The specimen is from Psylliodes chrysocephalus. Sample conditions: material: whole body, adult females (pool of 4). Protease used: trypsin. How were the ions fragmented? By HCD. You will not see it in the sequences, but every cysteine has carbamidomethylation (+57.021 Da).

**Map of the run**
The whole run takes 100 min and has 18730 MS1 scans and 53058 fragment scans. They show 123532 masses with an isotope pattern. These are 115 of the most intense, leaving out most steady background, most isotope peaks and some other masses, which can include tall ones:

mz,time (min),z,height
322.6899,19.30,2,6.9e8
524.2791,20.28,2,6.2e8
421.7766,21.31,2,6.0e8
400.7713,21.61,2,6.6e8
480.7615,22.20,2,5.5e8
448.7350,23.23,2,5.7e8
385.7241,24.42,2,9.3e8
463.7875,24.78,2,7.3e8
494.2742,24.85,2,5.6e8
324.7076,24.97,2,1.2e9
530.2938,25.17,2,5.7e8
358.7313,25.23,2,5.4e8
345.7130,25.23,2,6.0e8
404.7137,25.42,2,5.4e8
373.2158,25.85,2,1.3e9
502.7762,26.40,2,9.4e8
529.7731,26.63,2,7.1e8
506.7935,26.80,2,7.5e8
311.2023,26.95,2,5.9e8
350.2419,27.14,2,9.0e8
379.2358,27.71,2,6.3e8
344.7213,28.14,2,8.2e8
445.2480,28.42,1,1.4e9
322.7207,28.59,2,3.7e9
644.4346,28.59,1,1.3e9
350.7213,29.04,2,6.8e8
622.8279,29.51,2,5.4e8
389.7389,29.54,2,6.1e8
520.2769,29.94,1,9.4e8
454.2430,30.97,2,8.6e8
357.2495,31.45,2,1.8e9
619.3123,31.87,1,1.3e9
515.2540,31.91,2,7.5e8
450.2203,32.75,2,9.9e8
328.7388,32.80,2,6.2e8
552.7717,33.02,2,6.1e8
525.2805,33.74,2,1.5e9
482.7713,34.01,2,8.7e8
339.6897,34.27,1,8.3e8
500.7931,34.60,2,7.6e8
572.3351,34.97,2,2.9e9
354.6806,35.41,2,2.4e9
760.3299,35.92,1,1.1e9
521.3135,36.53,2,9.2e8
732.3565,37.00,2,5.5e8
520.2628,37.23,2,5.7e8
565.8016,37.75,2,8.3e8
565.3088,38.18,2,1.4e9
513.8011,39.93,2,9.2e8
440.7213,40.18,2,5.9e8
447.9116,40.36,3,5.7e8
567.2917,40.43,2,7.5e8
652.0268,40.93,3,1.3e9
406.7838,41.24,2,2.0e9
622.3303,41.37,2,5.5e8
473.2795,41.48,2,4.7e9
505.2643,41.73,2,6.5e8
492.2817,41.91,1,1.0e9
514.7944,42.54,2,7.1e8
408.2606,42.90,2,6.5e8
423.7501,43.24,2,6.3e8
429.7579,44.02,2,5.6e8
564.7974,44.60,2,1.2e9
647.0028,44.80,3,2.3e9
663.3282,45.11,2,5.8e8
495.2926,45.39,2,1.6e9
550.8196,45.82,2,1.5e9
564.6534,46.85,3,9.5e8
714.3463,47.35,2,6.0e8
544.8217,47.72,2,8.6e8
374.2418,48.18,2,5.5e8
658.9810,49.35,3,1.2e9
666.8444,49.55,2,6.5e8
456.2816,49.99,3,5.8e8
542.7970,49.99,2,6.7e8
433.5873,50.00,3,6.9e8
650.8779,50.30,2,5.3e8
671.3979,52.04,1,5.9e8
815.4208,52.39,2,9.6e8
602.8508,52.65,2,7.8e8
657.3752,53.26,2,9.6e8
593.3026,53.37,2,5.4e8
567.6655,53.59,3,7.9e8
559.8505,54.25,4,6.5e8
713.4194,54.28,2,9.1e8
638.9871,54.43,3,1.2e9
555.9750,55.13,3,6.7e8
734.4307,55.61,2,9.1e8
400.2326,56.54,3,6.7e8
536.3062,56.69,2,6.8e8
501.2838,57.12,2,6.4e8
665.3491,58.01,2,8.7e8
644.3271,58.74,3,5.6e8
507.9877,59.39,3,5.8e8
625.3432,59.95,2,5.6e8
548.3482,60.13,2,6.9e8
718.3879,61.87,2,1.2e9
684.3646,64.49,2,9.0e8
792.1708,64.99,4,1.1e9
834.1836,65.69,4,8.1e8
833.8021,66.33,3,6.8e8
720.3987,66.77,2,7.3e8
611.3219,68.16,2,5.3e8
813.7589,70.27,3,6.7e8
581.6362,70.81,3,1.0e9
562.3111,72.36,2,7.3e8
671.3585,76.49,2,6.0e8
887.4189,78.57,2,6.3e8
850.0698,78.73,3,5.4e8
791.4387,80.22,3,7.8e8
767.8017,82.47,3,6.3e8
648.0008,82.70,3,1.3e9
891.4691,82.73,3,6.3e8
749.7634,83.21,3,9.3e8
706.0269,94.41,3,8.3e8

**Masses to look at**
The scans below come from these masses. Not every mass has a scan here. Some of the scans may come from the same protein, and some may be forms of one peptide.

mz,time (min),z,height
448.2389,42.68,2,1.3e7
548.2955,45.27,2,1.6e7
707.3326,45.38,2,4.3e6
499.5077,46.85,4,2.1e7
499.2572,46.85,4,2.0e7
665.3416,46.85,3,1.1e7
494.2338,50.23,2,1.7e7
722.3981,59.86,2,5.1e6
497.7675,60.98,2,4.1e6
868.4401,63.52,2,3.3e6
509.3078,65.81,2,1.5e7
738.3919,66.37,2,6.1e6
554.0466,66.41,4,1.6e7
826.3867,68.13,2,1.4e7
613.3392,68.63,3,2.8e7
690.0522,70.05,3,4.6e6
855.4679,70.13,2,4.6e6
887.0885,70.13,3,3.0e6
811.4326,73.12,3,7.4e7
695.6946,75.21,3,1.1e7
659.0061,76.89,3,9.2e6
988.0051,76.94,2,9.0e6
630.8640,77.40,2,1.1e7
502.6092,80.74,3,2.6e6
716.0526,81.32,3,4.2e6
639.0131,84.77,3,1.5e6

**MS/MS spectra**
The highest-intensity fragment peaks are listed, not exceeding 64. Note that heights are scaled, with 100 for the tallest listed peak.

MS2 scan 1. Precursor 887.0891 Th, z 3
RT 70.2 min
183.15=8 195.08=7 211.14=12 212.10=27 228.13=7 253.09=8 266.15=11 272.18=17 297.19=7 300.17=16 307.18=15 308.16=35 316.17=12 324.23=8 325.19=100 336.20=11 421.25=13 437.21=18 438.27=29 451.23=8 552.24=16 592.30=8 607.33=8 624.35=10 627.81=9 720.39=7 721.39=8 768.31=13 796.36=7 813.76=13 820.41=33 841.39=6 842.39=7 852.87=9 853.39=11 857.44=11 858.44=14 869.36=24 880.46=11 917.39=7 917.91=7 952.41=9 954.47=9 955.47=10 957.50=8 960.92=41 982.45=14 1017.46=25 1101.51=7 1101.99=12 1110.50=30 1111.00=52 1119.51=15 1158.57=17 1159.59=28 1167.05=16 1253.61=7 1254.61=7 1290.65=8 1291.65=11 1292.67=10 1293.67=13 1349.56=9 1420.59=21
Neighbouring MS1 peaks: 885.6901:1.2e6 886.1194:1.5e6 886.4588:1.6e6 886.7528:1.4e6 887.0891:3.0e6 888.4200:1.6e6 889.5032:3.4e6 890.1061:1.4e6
Best hit: NPIIWISENGIADDHLTTDDFDR isolated at M+2
Est. probability: 0.99
Source protein: Myrosinase 1-like (PSYICH_LOCUS346, A0A9P0CGB7)
Labelled peaks: {"325.19": "b3", "1111.00": "y19++ 13C", "960.92": "y17++", "308.16": "b3-NH3", "1110.50": "y19++", "438.27": "b4", "212.10": "b2", "1017.46": "y18++", "869.36": "y7", "1420.59": "y12", "437.21": "y3", "272.18": "internal-IW-CO", "1167.05": "y20++", "552.24": "y4", "300.17": "internal-IW", "307.18": "b3-H2O", "1119.51": "y9", "982.45": "y8", "421.25": "b4-NH3", "768.31": "y6", "211.14": "internal-PI", "1101.99": "y19-NH3++", "1291.65": "b12-NH3", "624.35": "b5", "852.87": "y15++", "1349.56": "y11", "952.41": "y17-NH3++", "183.15": "internal-PI-CO", "324.23": "internal-PII", "253.09": "internal-DH", "607.33": "b5-NH3", "297.19": "a3", "1101.51": "y9-H2O", "917.39": "y16++", "195.08": "b2-NH3"}

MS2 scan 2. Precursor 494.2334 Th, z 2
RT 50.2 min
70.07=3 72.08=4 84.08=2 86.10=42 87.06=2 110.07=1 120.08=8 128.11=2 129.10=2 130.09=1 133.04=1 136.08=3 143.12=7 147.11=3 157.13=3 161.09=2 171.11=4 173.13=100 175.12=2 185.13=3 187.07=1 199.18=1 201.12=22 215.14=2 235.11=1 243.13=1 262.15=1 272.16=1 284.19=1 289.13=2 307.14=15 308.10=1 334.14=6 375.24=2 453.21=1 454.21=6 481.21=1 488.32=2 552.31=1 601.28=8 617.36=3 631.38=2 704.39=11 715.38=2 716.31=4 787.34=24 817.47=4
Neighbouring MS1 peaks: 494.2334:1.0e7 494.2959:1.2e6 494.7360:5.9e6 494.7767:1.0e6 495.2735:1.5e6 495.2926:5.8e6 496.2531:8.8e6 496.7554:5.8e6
Best hit: TVAFDFCK
Est. probability: 0.95
Source protein: ENTH domain-containing protein (PSYICH_LOCUS10321, A0A9P0D4A2)
Labelled peaks: {"173.13": "a2", "787.34": "y6", "201.12": "b2", "307.14": "y2", "120.08": "Imm-F", "143.12": "internal-VA-CO", "334.14": "internal-AFD", "454.21": "y3", "716.31": "y5", "171.11": "internal-VA", "72.08": "Imm-V", "147.11": "y1", "129.10": "y1-H2O", "289.13": "y2-H2O", "84.08": "Imm-K-NH3", "481.21": "internal-AFDF", "308.10": "internal-FC", "272.16": "b3", "130.09": "y1-NH3", "133.04": "Imm-C(cam)"}

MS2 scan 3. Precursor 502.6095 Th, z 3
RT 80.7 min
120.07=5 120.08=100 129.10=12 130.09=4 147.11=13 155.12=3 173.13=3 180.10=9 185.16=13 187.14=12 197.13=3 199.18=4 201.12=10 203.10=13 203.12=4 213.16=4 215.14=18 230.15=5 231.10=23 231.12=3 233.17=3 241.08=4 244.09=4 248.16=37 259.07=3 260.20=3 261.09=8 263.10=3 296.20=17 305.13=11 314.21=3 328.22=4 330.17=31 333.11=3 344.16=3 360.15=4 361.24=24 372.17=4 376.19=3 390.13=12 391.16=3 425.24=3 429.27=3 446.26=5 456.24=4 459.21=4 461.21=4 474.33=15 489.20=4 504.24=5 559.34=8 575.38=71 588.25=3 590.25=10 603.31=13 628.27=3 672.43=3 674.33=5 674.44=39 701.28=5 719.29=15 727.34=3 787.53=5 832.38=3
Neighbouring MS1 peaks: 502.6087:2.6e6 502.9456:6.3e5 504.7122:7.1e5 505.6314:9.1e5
Best hit: TEVMEELVTLITK
Est. probability: 0.99
Source protein: Serine/threonine-protein phosphatase 6 regulatory subunit 3 (PSYICH_LOCUS2349, A0A9P0CJE1)
Labelled peaks: {"575.38": "y5", "674.44": "y6", "248.16": "y2", "330.17": "b3", "361.24": "y3", "231.10": "b2", "215.14": "internal-TL", "296.20": "internal-LVT-H2O", "719.29": "b6", "474.33": "y4", "203.10": "a2", "147.11": "y1", "185.16": "internal-LV-CO", "390.13": "internal-MEE", "187.14": "internal-TL-CO", "129.10": "y1-H2O", "590.25": "b5", "201.12": "internal-VT", "261.09": "internal-ME", "230.15": "y2-H2O", "787.53": "y7", "701.28": "b6-H2O", "130.09": "y1-NH3", "489.20": "internal-EVME", "461.21": "b4", "213.16": "internal-LV", "203.12": "internal-VM-CO", "328.22": "internal-TLI", "429.27": "internal-TLIT", "314.21": "internal-LVT", "197.13": "internal-TL-H2O", "832.38": "b7", "173.13": "internal-VT-CO", "231.12": "internal-VM"}

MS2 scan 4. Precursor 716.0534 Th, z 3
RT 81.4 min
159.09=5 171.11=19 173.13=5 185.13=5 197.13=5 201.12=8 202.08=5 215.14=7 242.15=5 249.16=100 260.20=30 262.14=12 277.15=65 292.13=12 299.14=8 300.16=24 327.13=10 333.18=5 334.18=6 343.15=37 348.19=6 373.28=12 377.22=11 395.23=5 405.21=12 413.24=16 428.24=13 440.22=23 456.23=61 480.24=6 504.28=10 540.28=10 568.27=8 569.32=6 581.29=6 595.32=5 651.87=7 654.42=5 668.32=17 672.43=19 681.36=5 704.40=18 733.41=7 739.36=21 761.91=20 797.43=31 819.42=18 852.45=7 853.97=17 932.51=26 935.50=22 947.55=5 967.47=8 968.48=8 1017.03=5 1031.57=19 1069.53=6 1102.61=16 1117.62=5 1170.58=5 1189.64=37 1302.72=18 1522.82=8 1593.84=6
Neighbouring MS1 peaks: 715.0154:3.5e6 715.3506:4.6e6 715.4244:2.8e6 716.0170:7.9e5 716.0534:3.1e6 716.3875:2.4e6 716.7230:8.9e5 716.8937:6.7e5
Best hit: IYYLAGYLSAVLDSINKDK
Est. probability: 0.99
Source protein: Myrosinase 1-like (PSYICH_LOCUS346, A0A9P0CGB7)
Labelled peaks: {"249.16": "a2", "277.15": "b2", "1189.64": "y11", "797.43": "y15++", "932.51": "y8", "440.22": "b3", "935.50": "y17++", "761.91": "y14++", "1031.57": "y9", "1302.72": "y12", "819.42": "y7", "704.40": "y6", "853.97": "y16++", "1102.61": "y10", "292.13": "internal-AGY", "405.21": "internal-YLAG", "262.14": "y2", "327.13": "internal-YY", "504.28": "y4", "299.14": "internal-YY-CO", "201.12": "internal-LS", "1522.82": "y14", "651.87": "y12++", "1593.84": "y15", "348.19": "internal-YLA", "334.18": "internal-GYL", "1017.03": "y18++", "595.32": "y11++", "185.13": "internal-LA", "173.13": "internal-LS-CO", "681.36": "b6", "242.15": "internal-LAG"}
Likely also present: AVEILGMEMTTDLASTFADK (3+, m/z 715.02): b2 171.11, b3 300.16, y3 333.18, b4 413.24, y4 480.24, y5 581.29, y6 668.32, y7 739.36, y8 852.45

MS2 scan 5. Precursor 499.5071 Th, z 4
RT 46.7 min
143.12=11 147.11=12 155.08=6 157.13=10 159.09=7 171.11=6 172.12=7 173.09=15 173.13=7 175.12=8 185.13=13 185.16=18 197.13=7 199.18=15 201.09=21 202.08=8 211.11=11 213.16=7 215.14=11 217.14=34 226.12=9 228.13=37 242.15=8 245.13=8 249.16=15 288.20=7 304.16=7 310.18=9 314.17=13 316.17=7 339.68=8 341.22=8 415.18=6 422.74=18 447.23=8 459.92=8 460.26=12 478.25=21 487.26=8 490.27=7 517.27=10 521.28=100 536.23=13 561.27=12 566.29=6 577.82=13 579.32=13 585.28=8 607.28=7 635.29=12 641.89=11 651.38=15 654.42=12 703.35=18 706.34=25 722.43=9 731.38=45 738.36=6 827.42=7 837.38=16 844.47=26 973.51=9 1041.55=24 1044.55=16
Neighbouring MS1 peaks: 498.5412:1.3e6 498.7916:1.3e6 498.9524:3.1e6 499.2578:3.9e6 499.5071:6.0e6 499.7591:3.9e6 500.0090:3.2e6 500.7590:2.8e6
Best hit: YKEDVAMIAELGLNHYK isolated at M+1
Est. probability: 0.99
Source protein: Myrosinase 1-like (PSYICH_LOCUS346, A0A9P0CGB7)
Labelled peaks: {"731.38": "y6", "844.47": "y7", "706.34": "b6", "478.25": "y8-H2O++", "422.74": "y7++", "1044.55": "y9", "837.38": "b7", "579.32": "y10++", "536.23": "b4", "314.17": "internal-IAE", "635.29": "b5", "561.27": "y4", "147.11": "y1", "211.11": "b3++", "973.51": "y8", "310.18": "y2", "447.23": "y3", "487.26": "y8++", "316.17": "internal-AMI", "415.18": "internal-EDVA"}

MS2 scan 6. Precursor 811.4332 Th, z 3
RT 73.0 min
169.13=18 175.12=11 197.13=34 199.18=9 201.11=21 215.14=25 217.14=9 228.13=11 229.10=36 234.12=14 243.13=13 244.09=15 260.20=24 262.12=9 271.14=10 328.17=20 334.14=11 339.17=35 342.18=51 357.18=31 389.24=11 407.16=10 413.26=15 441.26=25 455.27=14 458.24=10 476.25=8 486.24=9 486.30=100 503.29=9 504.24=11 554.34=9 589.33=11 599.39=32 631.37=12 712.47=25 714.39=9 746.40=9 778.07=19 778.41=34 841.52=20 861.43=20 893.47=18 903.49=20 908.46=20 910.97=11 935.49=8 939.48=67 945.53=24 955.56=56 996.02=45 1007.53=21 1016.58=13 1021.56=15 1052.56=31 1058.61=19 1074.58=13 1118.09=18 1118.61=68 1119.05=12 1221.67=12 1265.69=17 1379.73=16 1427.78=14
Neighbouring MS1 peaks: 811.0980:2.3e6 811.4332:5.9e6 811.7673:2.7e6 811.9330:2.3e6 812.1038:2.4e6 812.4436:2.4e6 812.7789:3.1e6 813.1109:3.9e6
Best hit: none found

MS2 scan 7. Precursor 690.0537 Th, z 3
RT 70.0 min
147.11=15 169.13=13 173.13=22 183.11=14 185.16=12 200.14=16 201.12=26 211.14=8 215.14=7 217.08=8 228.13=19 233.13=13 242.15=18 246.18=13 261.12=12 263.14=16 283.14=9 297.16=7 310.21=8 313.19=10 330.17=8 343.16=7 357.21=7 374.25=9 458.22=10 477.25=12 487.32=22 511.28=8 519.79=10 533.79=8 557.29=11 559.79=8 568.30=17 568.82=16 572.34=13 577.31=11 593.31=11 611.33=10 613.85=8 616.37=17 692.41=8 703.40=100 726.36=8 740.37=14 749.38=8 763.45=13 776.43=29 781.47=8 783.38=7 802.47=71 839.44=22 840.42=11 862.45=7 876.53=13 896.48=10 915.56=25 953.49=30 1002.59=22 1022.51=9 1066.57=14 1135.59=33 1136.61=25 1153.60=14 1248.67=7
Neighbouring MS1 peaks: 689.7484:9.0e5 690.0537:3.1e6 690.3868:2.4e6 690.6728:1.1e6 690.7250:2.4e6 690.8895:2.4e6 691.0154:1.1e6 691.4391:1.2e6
Best hit: LNDIHFVNLSLVSELQVK
Est. probability: 0.99
Source protein: AD domain-containing protein (PSYICH_LOCUS15389, A0A9P0GMJ7)
Labelled peaks: {"703.40": "y6", "802.47": "y7", "1135.59": "b10-H2O", "953.49": "b8", "201.12": "internal-LS", "915.56": "y8", "839.44": "b7", "1002.59": "y9", "487.32": "y4", "173.13": "internal-LS-CO", "228.13": "b2", "242.15": "internal-LQ", "568.30": "b10-H2O++", "616.37": "y5", "200.14": "a2", "147.11": "y1", "1153.60": "b10", "183.11": "internal-LS-H2O", "740.37": "b6", "1066.57": "b9", "246.18": "y2", "477.25": "b8++", "577.31": "b10++", "593.31": "b5", "458.22": "internal-SELQ", "330.17": "internal-SEL", "217.08": "internal-SE", "533.79": "b9++", "297.16": "b5++", "357.21": "y3-NH3", "1248.67": "b11-H2O", "343.16": "b3"}

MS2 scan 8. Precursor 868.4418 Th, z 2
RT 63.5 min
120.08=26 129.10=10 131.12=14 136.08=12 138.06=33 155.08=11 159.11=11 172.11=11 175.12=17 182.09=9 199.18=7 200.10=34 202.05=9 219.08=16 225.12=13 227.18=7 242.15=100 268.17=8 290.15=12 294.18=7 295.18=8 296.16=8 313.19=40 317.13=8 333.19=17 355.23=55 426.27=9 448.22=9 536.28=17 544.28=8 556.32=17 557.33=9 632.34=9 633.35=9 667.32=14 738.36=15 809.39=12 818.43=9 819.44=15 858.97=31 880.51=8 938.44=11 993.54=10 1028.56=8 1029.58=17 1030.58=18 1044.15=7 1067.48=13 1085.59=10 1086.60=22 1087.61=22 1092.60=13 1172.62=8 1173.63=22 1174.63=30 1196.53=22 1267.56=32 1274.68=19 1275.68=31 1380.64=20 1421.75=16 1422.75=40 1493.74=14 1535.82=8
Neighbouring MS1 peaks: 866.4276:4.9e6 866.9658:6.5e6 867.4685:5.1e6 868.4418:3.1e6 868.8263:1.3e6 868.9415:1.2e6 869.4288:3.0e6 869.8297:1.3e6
Best hit: LQLLAEEEAAMNQFK isolated at M+1
Est. probability: 0.99
Source protein: ENTH domain-containing protein (PSYICH_LOCUS10321, A0A9P0D4A2)
Labelled peaks: {"242.15": "b2", "355.23": "b3", "1267.56": "y11", "120.08": "Imm-F", "1196.53": "y10", "1380.64": "y12", "536.28": "y4", "738.36": "y6", "667.32": "y5", "1493.74": "y13", "225.12": "b2-NH3", "1067.48": "y9", "809.39": "y7", "938.44": "y8", "129.10": "y1-H2O", "426.27": "internal-QLLA", "317.13": "internal-AMN", "294.18": "y2"}

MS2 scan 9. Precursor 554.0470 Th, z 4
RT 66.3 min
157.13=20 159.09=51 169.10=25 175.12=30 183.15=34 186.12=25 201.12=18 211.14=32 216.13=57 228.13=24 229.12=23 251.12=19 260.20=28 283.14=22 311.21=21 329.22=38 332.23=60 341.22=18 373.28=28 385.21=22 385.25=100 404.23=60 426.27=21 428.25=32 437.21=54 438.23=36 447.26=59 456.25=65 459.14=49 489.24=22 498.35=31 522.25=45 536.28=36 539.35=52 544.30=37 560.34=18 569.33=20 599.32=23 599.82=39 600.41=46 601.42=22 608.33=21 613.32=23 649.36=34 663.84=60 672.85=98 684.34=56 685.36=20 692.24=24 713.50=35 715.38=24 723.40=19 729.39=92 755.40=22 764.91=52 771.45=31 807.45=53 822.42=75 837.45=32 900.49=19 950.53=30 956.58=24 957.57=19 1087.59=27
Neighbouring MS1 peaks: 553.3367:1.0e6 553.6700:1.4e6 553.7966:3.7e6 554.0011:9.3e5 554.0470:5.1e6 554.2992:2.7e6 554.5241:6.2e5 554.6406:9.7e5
Best hit: APSSLLDALEQHLNYLDGKK isolated at M+1
Est. probability: 0.99
Source protein: ENTH domain-containing protein (PSYICH_LOCUS10321, A0A9P0D4A2)
Labelled peaks: {"672.85": "y11++", "729.39": "y12++", "822.42": "y14++", "456.25": "b5", "332.23": "y3", "663.84": "y11-H2O++", "447.26": "y4", "764.91": "y13++", "599.82": "y10-NH3++", "544.30": "y9++", "438.23": "b5-H2O", "837.45": "y7", "428.25": "a5", "950.53": "y8", "1087.59": "y9", "186.12": "internal-GK", "169.10": "b2", "228.13": "a3", "229.12": "internal-LD", "613.32": "internal-PSSLLD", "599.32": "y10-H2O++", "755.40": "b8", "385.21": "internal-PSSL", "608.33": "y10++", "569.33": "b6", "723.40": "y6", "560.34": "y5", "201.12": "internal-SL"}

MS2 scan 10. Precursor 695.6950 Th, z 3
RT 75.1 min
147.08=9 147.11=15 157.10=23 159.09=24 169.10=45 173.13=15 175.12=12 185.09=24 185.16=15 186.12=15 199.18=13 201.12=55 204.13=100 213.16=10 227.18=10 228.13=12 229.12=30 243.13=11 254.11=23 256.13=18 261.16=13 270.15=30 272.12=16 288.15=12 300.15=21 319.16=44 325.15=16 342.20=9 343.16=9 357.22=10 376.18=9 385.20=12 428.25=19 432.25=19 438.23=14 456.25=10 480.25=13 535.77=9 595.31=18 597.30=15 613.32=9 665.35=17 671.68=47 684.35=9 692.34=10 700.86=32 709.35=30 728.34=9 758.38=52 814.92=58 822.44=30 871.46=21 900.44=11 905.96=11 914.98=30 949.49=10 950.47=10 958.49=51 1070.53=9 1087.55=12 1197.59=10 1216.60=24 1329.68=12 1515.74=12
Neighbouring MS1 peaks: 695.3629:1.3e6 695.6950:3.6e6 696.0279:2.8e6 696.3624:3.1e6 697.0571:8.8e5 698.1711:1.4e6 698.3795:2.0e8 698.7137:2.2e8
Best hit: APSSLLDALEQHLNYLDGK isolated at M+1
Est. probability: 0.99
Source protein: ENTH domain-containing protein (PSYICH_LOCUS10321, A0A9P0D4A2)
Labelled peaks: {"204.13": "y2", "814.92": "y14++", "201.12": "internal-SL", "758.38": "y13++", "958.49": "y17++", "671.68": "y18+++", "169.10": "b2", "319.16": "y3", "700.86": "y12++", "709.35": "y6", "270.15": "internal-SSL-H2O", "822.44": "y7", "229.12": "internal-LD", "914.98": "y16++", "1216.60": "y10", "185.09": "internal-PS", "254.11": "internal-PSS-H2O", "157.10": "internal-PS-CO", "300.15": "internal-LDA", "871.46": "y15++", "432.25": "y4", "428.25": "a5", "256.13": "b3", "595.31": "y5", "665.35": "y11++", "272.12": "internal-PSS", "325.15": "b4-H2O", "147.11": "y1", "173.13": "internal-SL-CO", "186.12": "y2-H2O", "438.23": "b5-H2O", "199.18": "internal-LL-CO", "480.25": "y8++", "1515.74": "y13", "1087.55": "y9", "288.15": "internal-SSL", "228.13": "a3", "1329.68": "y11", "243.13": "internal-LE", "456.25": "b5", "949.49": "y17-H2O++", "227.18": "internal-LL", "692.34": "y12-NH3++", "343.16": "b4", "613.32": "internal-PSSLLD", "535.77": "y9-NH3++", "342.20": "internal-LLD", "1070.53": "y9-NH3", "684.35": "b7"}

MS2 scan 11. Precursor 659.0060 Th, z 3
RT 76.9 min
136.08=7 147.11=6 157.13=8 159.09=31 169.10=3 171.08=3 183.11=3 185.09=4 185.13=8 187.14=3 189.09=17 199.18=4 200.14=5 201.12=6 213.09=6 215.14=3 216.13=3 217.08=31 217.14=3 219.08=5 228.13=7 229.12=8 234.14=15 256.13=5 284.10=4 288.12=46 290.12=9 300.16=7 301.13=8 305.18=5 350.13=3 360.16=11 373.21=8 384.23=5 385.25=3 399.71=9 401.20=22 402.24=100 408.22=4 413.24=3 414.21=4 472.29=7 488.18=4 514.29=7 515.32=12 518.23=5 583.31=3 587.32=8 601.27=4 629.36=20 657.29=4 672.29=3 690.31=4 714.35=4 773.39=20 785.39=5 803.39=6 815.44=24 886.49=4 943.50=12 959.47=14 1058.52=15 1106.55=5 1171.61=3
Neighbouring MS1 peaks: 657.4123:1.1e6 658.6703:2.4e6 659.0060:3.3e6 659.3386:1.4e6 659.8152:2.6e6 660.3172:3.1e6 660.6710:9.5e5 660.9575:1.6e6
Best hit: SEAIISMALDGAWNIPASK isolated at M+1
Est. probability: 0.99
Source protein: Myrosinase 1-like (PSYICH_LOCUS346, A0A9P0CGB7)
Labelled peaks: {"402.24": "y4", "288.12": "b3", "217.08": "b2", "159.09": "Imm-W", "815.44": "y7", "401.20": "b4", "629.36": "y6", "189.09": "a2", "234.14": "y2", "1058.52": "y10", "943.50": "y9", "515.32": "y5", "290.12": "internal-SMA", "399.71": "y7-NH3++", "373.21": "a4", "157.13": "internal-AI-CO", "229.12": "internal-LD", "185.13": "internal-AI", "301.13": "internal-WN", "300.16": "internal-ALD", "228.13": "internal-NI", "514.29": "b5", "803.39": "b8", "201.12": "internal-IS", "147.11": "y1", "305.18": "y3", "256.13": "internal-PAS", "384.23": "y4-H2O", "200.14": "internal-NI-CO", "219.08": "internal-SM", "785.39": "b8-H2O", "408.22": "y7++", "714.35": "b7-H2O", "886.49": "y8", "414.21": "internal-WNI", "583.31": "b6-H2O", "169.10": "internal-PA", "1171.61": "y11", "216.13": "y2-H2O", "183.11": "internal-IS-H2O"}

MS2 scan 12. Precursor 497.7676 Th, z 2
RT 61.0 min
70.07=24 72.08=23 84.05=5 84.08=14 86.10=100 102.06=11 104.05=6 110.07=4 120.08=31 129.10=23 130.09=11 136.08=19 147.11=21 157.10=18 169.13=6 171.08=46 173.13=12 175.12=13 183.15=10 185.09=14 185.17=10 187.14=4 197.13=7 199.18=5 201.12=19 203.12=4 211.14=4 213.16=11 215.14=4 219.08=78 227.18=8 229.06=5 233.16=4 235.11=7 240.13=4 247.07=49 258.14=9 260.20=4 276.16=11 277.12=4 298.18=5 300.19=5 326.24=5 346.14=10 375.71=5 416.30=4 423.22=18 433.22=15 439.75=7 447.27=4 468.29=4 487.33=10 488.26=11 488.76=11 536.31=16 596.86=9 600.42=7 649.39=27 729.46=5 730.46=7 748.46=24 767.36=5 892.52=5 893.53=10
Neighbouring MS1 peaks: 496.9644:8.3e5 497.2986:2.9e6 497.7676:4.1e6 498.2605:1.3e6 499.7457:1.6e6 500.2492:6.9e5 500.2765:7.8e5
Best hit: DMVLLFEK
Est. probability: 0.99
Source protein: B3/B4 tRNA-binding domain-containing protein (PSYICH_LOCUS12357, A0A9P0D7X6)
Labelled peaks: {"86.10": "Imm-L/I", "219.08": "a2", "247.07": "b2", "120.08": "Imm-F", "649.39": "y5", "748.46": "y6", "72.08": "Imm-V", "129.10": "y1-H2O", "147.11": "y1", "423.22": "y3", "536.31": "y4", "84.08": "Imm-K-NH3", "276.16": "y2", "213.16": "internal-VL", "130.09": "y1-NH3", "488.76": "p-H2O++", "102.06": "Imm-E", "185.17": "internal-VL-CO", "346.14": "b3", "258.14": "y2-H2O", "227.18": "internal-LL", "104.05": "Imm-M", "84.05": "Imm-E-H2O", "199.18": "internal-LL-CO", "326.24": "internal-VLL", "229.06": "b2-H2O", "277.12": "internal-FE"}
Likely also present: SPISLVYEIALKR (3+, m/z 496.97): y1 175.12, b2 185.09, b3 298.18, y3 416.30, y4 487.33, y5 600.42, y6 729.46, y7 892.52

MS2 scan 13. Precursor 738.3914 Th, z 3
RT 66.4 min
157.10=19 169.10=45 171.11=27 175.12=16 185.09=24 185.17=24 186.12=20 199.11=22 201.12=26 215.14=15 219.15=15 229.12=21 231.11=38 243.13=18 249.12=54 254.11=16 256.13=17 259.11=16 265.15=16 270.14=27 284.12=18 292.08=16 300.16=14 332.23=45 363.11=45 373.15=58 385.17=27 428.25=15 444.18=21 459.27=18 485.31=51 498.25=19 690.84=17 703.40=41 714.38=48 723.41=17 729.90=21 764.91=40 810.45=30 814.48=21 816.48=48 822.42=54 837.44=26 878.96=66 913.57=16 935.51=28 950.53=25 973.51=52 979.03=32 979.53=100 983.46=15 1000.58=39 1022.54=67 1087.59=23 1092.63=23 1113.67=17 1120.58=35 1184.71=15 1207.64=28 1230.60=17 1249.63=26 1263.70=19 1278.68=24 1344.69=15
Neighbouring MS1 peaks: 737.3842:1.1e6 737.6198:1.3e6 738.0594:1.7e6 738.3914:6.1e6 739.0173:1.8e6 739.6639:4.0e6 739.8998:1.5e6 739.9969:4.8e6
Best hit: APSSLLDALEQHLNYLDGKK isolated at M+1
Est. probability: 0.99
Source protein: ENTH domain-containing protein (PSYICH_LOCUS10321, A0A9P0D4A2)
Labelled peaks: {"979.53": "y17++ 13C", "1022.54": "y18++", "878.96": "y15++", "822.42": "y14++", "714.38": "y19+++", "332.23": "y3", "169.10": "b2", "764.91": "y13++", "979.03": "y17++", "935.51": "y16++", "837.44": "y7", "950.53": "y8", "1087.59": "y9", "723.41": "y6", "256.13": "b3", "1344.69": "y11", "300.16": "internal-LDA"}

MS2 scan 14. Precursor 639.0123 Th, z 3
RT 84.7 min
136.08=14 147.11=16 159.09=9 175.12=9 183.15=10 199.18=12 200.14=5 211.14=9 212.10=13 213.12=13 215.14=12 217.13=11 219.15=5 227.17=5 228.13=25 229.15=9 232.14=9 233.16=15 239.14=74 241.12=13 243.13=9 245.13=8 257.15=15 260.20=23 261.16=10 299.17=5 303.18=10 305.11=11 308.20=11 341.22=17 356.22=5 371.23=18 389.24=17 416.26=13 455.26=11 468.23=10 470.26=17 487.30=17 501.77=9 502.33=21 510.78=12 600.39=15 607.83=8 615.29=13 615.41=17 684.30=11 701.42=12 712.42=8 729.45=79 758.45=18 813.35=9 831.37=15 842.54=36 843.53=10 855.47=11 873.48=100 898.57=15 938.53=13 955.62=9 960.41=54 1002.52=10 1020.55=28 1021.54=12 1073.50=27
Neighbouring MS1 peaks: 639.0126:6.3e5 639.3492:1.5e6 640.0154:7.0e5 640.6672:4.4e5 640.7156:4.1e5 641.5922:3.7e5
Best hit: FPPICSEELINLLELK
Est. probability: 0.98
Source protein: B3/B4 tRNA-binding domain-containing protein (PSYICH_LOCUS12357, A0A9P0D7X6)
Labelled peaks: {"729.45": "y6", "960.41": "b8", "842.54": "y7", "1073.50": "b9", "260.20": "y2", "502.33": "y4", "371.23": "y3-H2O", "341.22": "internal-LIN", "470.26": "internal-ELIN", "615.41": "y5", "389.24": "y3", "147.11": "y1", "831.37": "b7", "615.29": "b5", "308.20": "internal-PPI", "217.13": "a2", "684.30": "internal-PPICSE", "455.26": "b4", "468.23": "internal-PPIC", "955.62": "y8", "813.35": "b7-H2O", "245.13": "b2", "712.42": "y6-NH3", "356.22": "internal-ELI"}

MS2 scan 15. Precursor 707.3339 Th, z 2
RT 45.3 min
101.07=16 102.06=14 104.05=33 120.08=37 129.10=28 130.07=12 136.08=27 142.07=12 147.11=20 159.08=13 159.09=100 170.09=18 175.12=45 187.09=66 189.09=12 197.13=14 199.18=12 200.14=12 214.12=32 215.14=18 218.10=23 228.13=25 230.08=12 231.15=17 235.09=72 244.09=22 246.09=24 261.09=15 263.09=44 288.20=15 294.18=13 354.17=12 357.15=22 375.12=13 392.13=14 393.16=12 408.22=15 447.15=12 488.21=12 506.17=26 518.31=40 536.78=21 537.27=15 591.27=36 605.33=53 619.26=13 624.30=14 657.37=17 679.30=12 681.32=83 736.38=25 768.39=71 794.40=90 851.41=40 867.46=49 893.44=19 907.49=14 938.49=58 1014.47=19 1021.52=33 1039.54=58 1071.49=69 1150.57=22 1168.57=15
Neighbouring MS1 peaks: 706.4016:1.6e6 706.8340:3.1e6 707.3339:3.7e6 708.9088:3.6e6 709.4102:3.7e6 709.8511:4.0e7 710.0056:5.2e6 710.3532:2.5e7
Best hit: GGVQGYDMSPFVR isolated at M+1
Est. probability: 0.98
Source protein: ENTH domain-containing protein (PSYICH_LOCUS10321, A0A9P0D4A2)
Labelled peaks: {"1071.49": "y9", "175.12": "y1", "518.31": "y4", "851.41": "y7", "120.08": "Imm-F", "591.27": "y10-H2O++", "104.05": "Imm-M", "214.12": "b3", "136.08": "Imm-Y", "736.38": "y6", "1014.47": "y8", "101.07": "Imm-Q"}
Likely also present: MMENIIGSENFK (2+, m/z 706.83): y1 147.11, b2 263.09, y2 294.18, b3 392.13, y3 408.22, b4 506.17, b5 619.26, y5 624.30, y6 681.32, y7 794.40, y8 907.49, y10 1150.57

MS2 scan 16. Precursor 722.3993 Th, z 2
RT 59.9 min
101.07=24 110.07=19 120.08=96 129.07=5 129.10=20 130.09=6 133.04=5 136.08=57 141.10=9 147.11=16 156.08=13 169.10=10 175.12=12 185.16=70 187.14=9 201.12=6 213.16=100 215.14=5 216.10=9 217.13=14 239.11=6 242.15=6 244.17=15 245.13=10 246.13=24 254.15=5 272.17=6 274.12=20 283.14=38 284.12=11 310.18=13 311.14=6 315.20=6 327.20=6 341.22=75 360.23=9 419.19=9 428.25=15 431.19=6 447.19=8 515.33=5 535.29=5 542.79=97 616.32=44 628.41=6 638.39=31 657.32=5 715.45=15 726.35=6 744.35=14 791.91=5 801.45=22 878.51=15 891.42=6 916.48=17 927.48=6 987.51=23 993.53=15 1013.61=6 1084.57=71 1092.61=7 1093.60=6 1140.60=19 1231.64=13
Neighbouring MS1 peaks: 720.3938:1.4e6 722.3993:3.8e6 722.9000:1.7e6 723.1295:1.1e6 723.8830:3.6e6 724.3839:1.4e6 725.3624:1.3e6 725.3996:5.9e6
Best hit: LVFPADYPLSPPK
Est. probability: 0.99
Source protein: Ubiquitin-conjugating enzyme E2 G2 (PSYICH_LOCUS3369, A0A9P0CM43)
Labelled peaks: {"213.16": "b2", "542.79": "y10++", "120.08": "Imm-F", "341.22": "y3", "1084.57": "y10", "185.16": "a2", "136.08": "Imm-Y", "616.32": "y11++", "638.39": "y6", "987.51": "y9", "801.45": "y7", "129.10": "y1-H2O", "916.48": "y8", "147.11": "y1", "428.25": "y4", "244.17": "y2", "217.13": "internal-FP-CO", "1231.64": "y11", "245.13": "internal-FP", "169.10": "internal-PA", "141.10": "internal-PA-CO", "360.23": "b3", "447.19": "internal-PADY", "431.19": "internal-FPAD", "201.12": "internal-LS", "130.09": "y1-NH3", "657.32": "internal-PADYPL"}

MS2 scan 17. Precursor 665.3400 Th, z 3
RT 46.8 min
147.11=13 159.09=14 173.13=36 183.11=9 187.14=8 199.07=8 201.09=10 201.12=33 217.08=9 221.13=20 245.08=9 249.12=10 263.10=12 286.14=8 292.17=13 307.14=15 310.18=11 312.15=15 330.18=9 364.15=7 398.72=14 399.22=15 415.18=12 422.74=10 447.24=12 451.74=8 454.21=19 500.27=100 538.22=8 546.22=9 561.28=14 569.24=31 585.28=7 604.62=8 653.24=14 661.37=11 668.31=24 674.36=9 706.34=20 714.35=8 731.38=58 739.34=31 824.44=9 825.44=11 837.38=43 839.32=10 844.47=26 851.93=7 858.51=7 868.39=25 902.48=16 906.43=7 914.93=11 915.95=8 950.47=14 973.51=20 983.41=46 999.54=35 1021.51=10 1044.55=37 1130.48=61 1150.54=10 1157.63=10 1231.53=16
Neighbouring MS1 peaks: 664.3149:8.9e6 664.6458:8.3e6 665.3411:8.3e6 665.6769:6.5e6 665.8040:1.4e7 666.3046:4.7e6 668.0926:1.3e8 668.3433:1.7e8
Best hit: YKEDVAMIAELGLNHYK
Est. probability: 0.99
Source protein: Myrosinase 1-like (PSYICH_LOCUS346, A0A9P0CGB7)
Labelled peaks: {"731.38": "y6", "837.38": "b7", "1044.55": "y9", "844.47": "y7", "973.51": "y8", "706.34": "b6", "950.47": "b8", "561.28": "y4", "147.11": "y1", "292.17": "b2", "447.24": "y3", "415.18": "internal-EDVA", "310.18": "y2", "1021.51": "b9", "1150.54": "b10", "422.74": "y7++", "1157.63": "y10", "674.36": "y5", "714.35": "y6-NH3", "286.14": "internal-DVA", "915.95": "b16-NH3++", "851.93": "y15++"}

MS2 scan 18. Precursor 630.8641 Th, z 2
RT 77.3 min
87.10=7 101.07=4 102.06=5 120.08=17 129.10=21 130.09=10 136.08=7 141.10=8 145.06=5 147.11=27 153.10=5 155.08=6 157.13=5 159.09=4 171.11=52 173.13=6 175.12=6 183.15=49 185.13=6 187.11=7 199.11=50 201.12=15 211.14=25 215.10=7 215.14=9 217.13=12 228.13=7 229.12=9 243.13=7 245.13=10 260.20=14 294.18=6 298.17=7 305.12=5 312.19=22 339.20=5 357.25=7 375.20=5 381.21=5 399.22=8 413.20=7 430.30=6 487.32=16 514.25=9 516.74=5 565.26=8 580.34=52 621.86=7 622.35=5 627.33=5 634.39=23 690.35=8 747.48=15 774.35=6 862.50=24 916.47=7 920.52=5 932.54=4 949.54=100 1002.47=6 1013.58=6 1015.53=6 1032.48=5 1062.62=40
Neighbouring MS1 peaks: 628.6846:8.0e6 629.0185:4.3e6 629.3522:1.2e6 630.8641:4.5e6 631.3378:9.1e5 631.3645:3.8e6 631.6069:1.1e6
Best hit: TPISDIFGGLLK
Est. probability: 0.99
Source protein: ubiquitinyl hydrolase 1 (PSYICH_LOCUS5239, A0A9P0CMG4)
Labelled peaks: {"949.54": "y9", "580.34": "y11++", "171.11": "a2", "199.11": "b2", "183.15": "internal-PI-CO", "1062.62": "y10", "147.11": "y1", "211.14": "internal-PI", "862.50": "y8", "634.39": "y6", "312.19": "b3", "129.10": "y1-H2O", "120.08": "Imm-F", "487.32": "y5", "201.12": "internal-IS", "747.48": "y7", "260.20": "y2", "130.09": "y1-NH3", "229.12": "internal-DI", "514.25": "b5", "399.22": "b4", "228.13": "internal-GGL", "621.86": "p-H2O++", "298.17": "internal-PIS", "430.30": "y4", "294.18": "b3-H2O", "173.13": "internal-IS-CO", "627.33": "b6", "622.35": "p-NH3++", "381.21": "b4-H2O", "375.20": "internal-IFGG"}

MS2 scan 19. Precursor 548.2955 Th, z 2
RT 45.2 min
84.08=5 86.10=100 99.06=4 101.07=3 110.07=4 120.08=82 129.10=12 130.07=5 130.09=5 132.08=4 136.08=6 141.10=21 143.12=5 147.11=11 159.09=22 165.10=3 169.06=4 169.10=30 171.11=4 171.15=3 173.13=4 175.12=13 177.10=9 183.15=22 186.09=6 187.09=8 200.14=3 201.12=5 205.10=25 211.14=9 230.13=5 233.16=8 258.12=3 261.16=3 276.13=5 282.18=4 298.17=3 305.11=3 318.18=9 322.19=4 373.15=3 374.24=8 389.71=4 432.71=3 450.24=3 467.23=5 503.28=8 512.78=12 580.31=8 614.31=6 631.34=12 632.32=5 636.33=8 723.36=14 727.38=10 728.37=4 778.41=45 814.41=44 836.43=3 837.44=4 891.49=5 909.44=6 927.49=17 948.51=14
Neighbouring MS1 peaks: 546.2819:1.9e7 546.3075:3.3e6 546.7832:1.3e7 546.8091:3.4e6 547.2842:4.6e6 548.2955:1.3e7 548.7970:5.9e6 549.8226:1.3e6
Best hit: FGIFQENLK
Est. probability: 0.99
Source protein: Cathepsin propeptide inhibitor domain-containing protein (PSYICH_LOCUS2843, A0A9P0CJB6)
Labelled peaks: {"86.10": "Imm-L/I", "120.08": "Imm-F", "778.41": "y6", "205.10": "b2", "948.51": "y8", "631.34": "y5", "129.10": "y1-H2O", "147.11": "y1", "177.10": "a2", "318.18": "b3", "503.28": "y4", "233.16": "internal-IF-CO", "374.24": "y3", "187.09": "b2-H2O", "614.31": "y5-NH3", "143.12": "internal-GI-CO", "276.13": "internal-FQ", "891.49": "y7", "84.08": "Imm-K-NH3", "130.09": "y1-NH3", "389.71": "y6++", "171.11": "internal-GI", "261.16": "internal-IF", "101.07": "Imm-Q"}

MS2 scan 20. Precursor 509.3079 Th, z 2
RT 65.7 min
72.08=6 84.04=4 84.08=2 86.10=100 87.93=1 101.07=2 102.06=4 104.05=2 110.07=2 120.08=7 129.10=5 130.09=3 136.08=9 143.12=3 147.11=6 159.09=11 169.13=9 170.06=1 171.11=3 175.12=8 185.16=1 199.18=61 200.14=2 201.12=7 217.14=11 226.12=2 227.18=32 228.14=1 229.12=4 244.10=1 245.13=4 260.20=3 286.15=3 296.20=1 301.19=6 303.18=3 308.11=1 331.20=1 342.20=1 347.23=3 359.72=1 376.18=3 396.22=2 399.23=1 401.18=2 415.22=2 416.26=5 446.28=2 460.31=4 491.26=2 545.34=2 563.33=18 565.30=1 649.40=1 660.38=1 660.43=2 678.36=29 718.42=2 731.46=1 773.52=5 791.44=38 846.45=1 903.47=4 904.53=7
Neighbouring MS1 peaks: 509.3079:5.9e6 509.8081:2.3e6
Best hit: LLIDFLQR
Est. probability: 0.99
Source protein: Serine/threonine-protein phosphatase 6 regulatory subunit 3 (PSYICH_LOCUS2349, A0A9P0CJE1)
Labelled peaks: {"86.10": "Imm-L/I", "199.18": "a2", "791.44": "y6", "227.18": "b2", "678.36": "y5", "563.33": "y4", "175.12": "y1", "904.53": "y7", "120.08": "Imm-F", "201.12": "internal-ID-CO", "416.26": "y3", "229.12": "internal-ID", "84.04": "Imm-Q-NH3", "286.15": "y2-NH3", "376.18": "internal-IDF", "303.18": "y2", "101.07": "Imm-Q", "396.22": "y6++", "342.20": "internal-LID", "399.23": "y3-NH3"}

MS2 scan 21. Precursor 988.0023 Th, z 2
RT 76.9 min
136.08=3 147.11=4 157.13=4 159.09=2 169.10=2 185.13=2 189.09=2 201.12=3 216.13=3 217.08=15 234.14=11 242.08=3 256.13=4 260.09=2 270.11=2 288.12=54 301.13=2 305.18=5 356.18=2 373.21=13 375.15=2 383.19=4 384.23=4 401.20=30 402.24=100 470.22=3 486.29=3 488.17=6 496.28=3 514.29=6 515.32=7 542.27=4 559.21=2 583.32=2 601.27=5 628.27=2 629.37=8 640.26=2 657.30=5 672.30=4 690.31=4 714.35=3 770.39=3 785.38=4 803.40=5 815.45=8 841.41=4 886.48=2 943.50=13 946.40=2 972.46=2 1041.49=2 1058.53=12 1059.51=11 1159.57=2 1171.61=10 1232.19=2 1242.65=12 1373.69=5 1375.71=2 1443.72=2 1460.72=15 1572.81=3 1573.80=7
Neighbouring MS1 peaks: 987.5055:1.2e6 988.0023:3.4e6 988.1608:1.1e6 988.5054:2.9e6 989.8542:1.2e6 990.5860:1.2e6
Best hit: SEAIISMALDGAWNIPASK isolated at M+1
Est. probability: 0.99
Source protein: Myrosinase 1-like (PSYICH_LOCUS346, A0A9P0CGB7)
Labelled peaks: {"402.24": "y4", "288.12": "b3", "401.20": "b4", "217.08": "b2", "1460.72": "y14", "943.50": "y9", "373.21": "a4", "1242.65": "y12", "1058.53": "y10", "234.14": "y2", "1171.61": "y11", "815.45": "y7", "629.37": "y6", "1573.80": "y15", "515.32": "y5", "514.29": "b5", "305.18": "y3", "1373.69": "y13", "803.40": "b8", "384.23": "y4-H2O", "383.19": "b4-H2O", "256.13": "internal-PAS", "147.11": "y1", "785.38": "b8-H2O", "157.13": "internal-AI-CO", "216.13": "y2-H2O", "496.28": "b5-H2O", "201.12": "internal-IS", "486.29": "a5", "714.35": "b7-H2O", "185.13": "internal-AI", "886.48": "y8", "169.10": "internal-PA", "270.11": "b3-H2O", "301.13": "internal-WN", "159.09": "Imm-W", "1159.57": "b12", "189.09": "a2"}

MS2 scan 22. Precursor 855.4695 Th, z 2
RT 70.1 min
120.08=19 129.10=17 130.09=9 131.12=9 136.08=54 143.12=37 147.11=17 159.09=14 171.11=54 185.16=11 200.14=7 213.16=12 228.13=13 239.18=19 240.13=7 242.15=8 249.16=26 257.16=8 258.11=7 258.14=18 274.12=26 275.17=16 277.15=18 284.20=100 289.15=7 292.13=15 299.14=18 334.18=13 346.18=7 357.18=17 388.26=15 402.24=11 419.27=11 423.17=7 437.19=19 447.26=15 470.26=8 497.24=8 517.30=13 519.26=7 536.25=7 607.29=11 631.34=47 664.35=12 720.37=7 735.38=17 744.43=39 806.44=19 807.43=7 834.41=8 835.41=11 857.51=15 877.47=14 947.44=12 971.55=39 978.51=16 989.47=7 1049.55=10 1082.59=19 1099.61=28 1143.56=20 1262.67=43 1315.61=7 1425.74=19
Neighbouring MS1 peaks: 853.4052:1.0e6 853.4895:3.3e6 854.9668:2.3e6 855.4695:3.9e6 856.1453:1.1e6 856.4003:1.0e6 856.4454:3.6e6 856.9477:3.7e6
Best hit: GILYYQNLINELQK isolated at M+1
Est. probability: 0.99
Source protein: Myrosinase 1-like (PSYICH_LOCUS346, A0A9P0CGB7)
Labelled peaks: {"284.20": "b3", "171.11": "b2", "136.08": "Imm-Y", "631.34": "y5", "1262.67": "y10", "971.55": "y8", "744.43": "y6", "143.12": "a2", "1099.61": "y9", "249.16": "internal-LY-CO", "1425.74": "y11", "1082.59": "y9-NH3", "277.15": "internal-LY", "258.14": "y2-NH3", "147.11": "y1", "129.10": "y1-H2O", "357.18": "internal-INE", "275.17": "y2", "388.26": "y3", "447.26": "b4", "857.51": "y7", "292.13": "internal-YQ", "517.30": "y4", "228.13": "internal-NL", "835.41": "b7-NH3", "419.27": "a4", "130.09": "y1-NH3", "242.15": "internal-LQ", "257.16": "y2-H2O", "470.26": "internal-LINE", "834.41": "b7-H2O", "200.14": "internal-NL-CO", "720.37": "b6-H2O", "519.26": "internal-YQNL"}

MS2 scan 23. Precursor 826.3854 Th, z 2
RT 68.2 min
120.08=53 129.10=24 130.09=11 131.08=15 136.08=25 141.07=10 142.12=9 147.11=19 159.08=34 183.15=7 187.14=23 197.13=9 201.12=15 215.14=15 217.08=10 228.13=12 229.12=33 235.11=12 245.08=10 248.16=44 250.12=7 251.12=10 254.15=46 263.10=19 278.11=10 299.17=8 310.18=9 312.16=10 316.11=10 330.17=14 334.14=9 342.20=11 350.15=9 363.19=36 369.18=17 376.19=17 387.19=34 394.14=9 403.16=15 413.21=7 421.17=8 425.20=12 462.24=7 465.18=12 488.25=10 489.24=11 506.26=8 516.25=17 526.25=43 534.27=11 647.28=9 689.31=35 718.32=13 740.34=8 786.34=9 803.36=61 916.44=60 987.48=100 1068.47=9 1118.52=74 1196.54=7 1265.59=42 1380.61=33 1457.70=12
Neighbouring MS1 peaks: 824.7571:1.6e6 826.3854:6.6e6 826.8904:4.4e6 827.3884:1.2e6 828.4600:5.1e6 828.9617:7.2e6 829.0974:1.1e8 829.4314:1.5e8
Best hit: GTLDFMALNYYDTK
Est. probability: 0.99
Source protein: Myrosinase 1-like (PSYICH_LOCUS346, A0A9P0CGB7)
Labelled peaks: {"987.48": "y8", "1118.52": "y9", "803.36": "y6", "916.44": "y7", "120.08": "Imm-F", "254.15": "b3-H2O", "248.16": "y2", "526.25": "y4", "1265.59": "y10", "363.19": "y3", "689.31": "y5", "159.08": "b2", "387.19": "b4", "229.12": "internal-LD", "1380.61": "y11", "136.08": "Imm-Y", "129.10": "y1-H2O", "187.14": "internal-TL-CO", "147.11": "y1", "263.10": "internal-DF", "516.25": "b5-H2O", "369.18": "b4-H2O", "376.19": "internal-LDF", "215.14": "internal-TL", "201.12": "internal-LD-CO", "131.08": "a2", "330.17": "internal-TLD", "718.32": "b7-H2O", "235.11": "internal-DF-CO", "465.18": "internal-DFMA", "228.13": "internal-LN", "130.09": "y1-NH3", "278.11": "internal-NY", "217.08": "internal-DT", "141.07": "b2-H2O", "312.16": "internal-TLD-H2O", "647.28": "b6-H2O", "350.15": "internal-FMA", "197.13": "internal-TL-H2O", "299.17": "internal-ALN", "250.12": "internal-NY-CO", "462.24": "internal-ALNY"}

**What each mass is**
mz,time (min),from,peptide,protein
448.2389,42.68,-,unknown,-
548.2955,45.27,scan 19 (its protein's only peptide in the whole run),FGIFQENLK,Cathepsin propeptide inhibitor domain-containing protein (A0A9P0CJB6) (rests on one peptide)
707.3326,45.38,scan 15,GGVQGYDMSPFVR isolated at M+1,ENTH domain-containing protein (A0A9P0D4A2)
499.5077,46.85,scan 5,YKEDVAMIAELGLNHYK isolated at M+1,Myrosinase 1-like (A0A9P0CGB7)
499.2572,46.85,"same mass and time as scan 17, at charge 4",YKEDVAMIAELGLNHYK,Myrosinase 1-like (A0A9P0CGB7)
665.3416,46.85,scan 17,YKEDVAMIAELGLNHYK,Myrosinase 1-like (A0A9P0CGB7)
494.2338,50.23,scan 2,TVAFDFCK,ENTH domain-containing protein (A0A9P0D4A2)
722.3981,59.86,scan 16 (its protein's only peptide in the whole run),LVFPADYPLSPPK,Ubiquitin-conjugating enzyme E2 G2 (A0A9P0CM43) (rests on one peptide)
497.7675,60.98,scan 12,DMVLLFEK,B3/B4 tRNA-binding domain-containing protein (A0A9P0D7X6)
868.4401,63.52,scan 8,LQLLAEEEAAMNQFK isolated at M+1,ENTH domain-containing protein (A0A9P0D4A2)
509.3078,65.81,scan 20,LLIDFLQR,Serine/threonine-protein phosphatase 6 regulatory subunit 3 (A0A9P0CJE1)
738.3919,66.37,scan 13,APSSLLDALEQHLNYLDGKK isolated at M+1,ENTH domain-containing protein (A0A9P0D4A2)
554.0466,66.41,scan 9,APSSLLDALEQHLNYLDGKK isolated at M+1,ENTH domain-containing protein (A0A9P0D4A2)
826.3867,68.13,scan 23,GTLDFMALNYYDTK,Myrosinase 1-like (A0A9P0CGB7)
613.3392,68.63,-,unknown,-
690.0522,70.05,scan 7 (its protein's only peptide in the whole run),LNDIHFVNLSLVSELQVK,AD domain-containing protein (A0A9P0GMJ7) (rests on one peptide)
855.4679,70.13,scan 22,GILYYQNLINELQK isolated at M+1,Myrosinase 1-like (A0A9P0CGB7)
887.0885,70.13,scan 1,NPIIWISENGIADDHLTTDDFDR isolated at M+2,Myrosinase 1-like (A0A9P0CGB7)
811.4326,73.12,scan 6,unknown,-
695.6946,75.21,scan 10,APSSLLDALEQHLNYLDGK isolated at M+1,ENTH domain-containing protein (A0A9P0D4A2)
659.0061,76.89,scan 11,SEAIISMALDGAWNIPASK isolated at M+1,Myrosinase 1-like (A0A9P0CGB7)
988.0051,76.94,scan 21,SEAIISMALDGAWNIPASK isolated at M+1,Myrosinase 1-like (A0A9P0CGB7)
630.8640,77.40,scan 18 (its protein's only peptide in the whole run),TPISDIFGGLLK,ubiquitinyl hydrolase 1 (A0A9P0CMG4) (rests on one peptide)
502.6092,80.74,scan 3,TEVMEELVTLITK,Serine/threonine-protein phosphatase 6 regulatory subunit 3 (A0A9P0CJE1)
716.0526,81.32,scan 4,IYYLAGYLSAVLDSINKDK,Myrosinase 1-like (A0A9P0CGB7)
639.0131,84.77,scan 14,FPPICSEELINLLELK,B3/B4 tRNA-binding domain-containing protein (A0A9P0D7X6)

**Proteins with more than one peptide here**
- Scans 1, 4, 5, 11, 17, 21, 22 and 23: 6 peptides of Myrosinase 1-like (PSYICH_LOCUS346, A0A9P0CGB7). These scans cover residues 83-99, 120-133, 238-256, 317-330 and 385-426 of its 552 residues.
- Scans 2, 8, 9, 10, 13 and 15: 5 peptides of ENTH domain-containing protein (PSYICH_LOCUS10321, A0A9P0D4A2). These scans cover residues 117-129, 144-151, 275-294 and 345-359 of its 637 residues.
- Scans 3 and 20: 2 peptides of Serine/threonine-protein phosphatase 6 regulatory subunit 3 (PSYICH_LOCUS2349, A0A9P0CJE1). These scans cover residues 43-63 of its 842 residues.
- Scans 12 and 14: 2 peptides of B3/B4 tRNA-binding domain-containing protein (PSYICH_LOCUS12357, A0A9P0D7X6). These scans cover residues 145-160 and 466-473 of its 512 residues.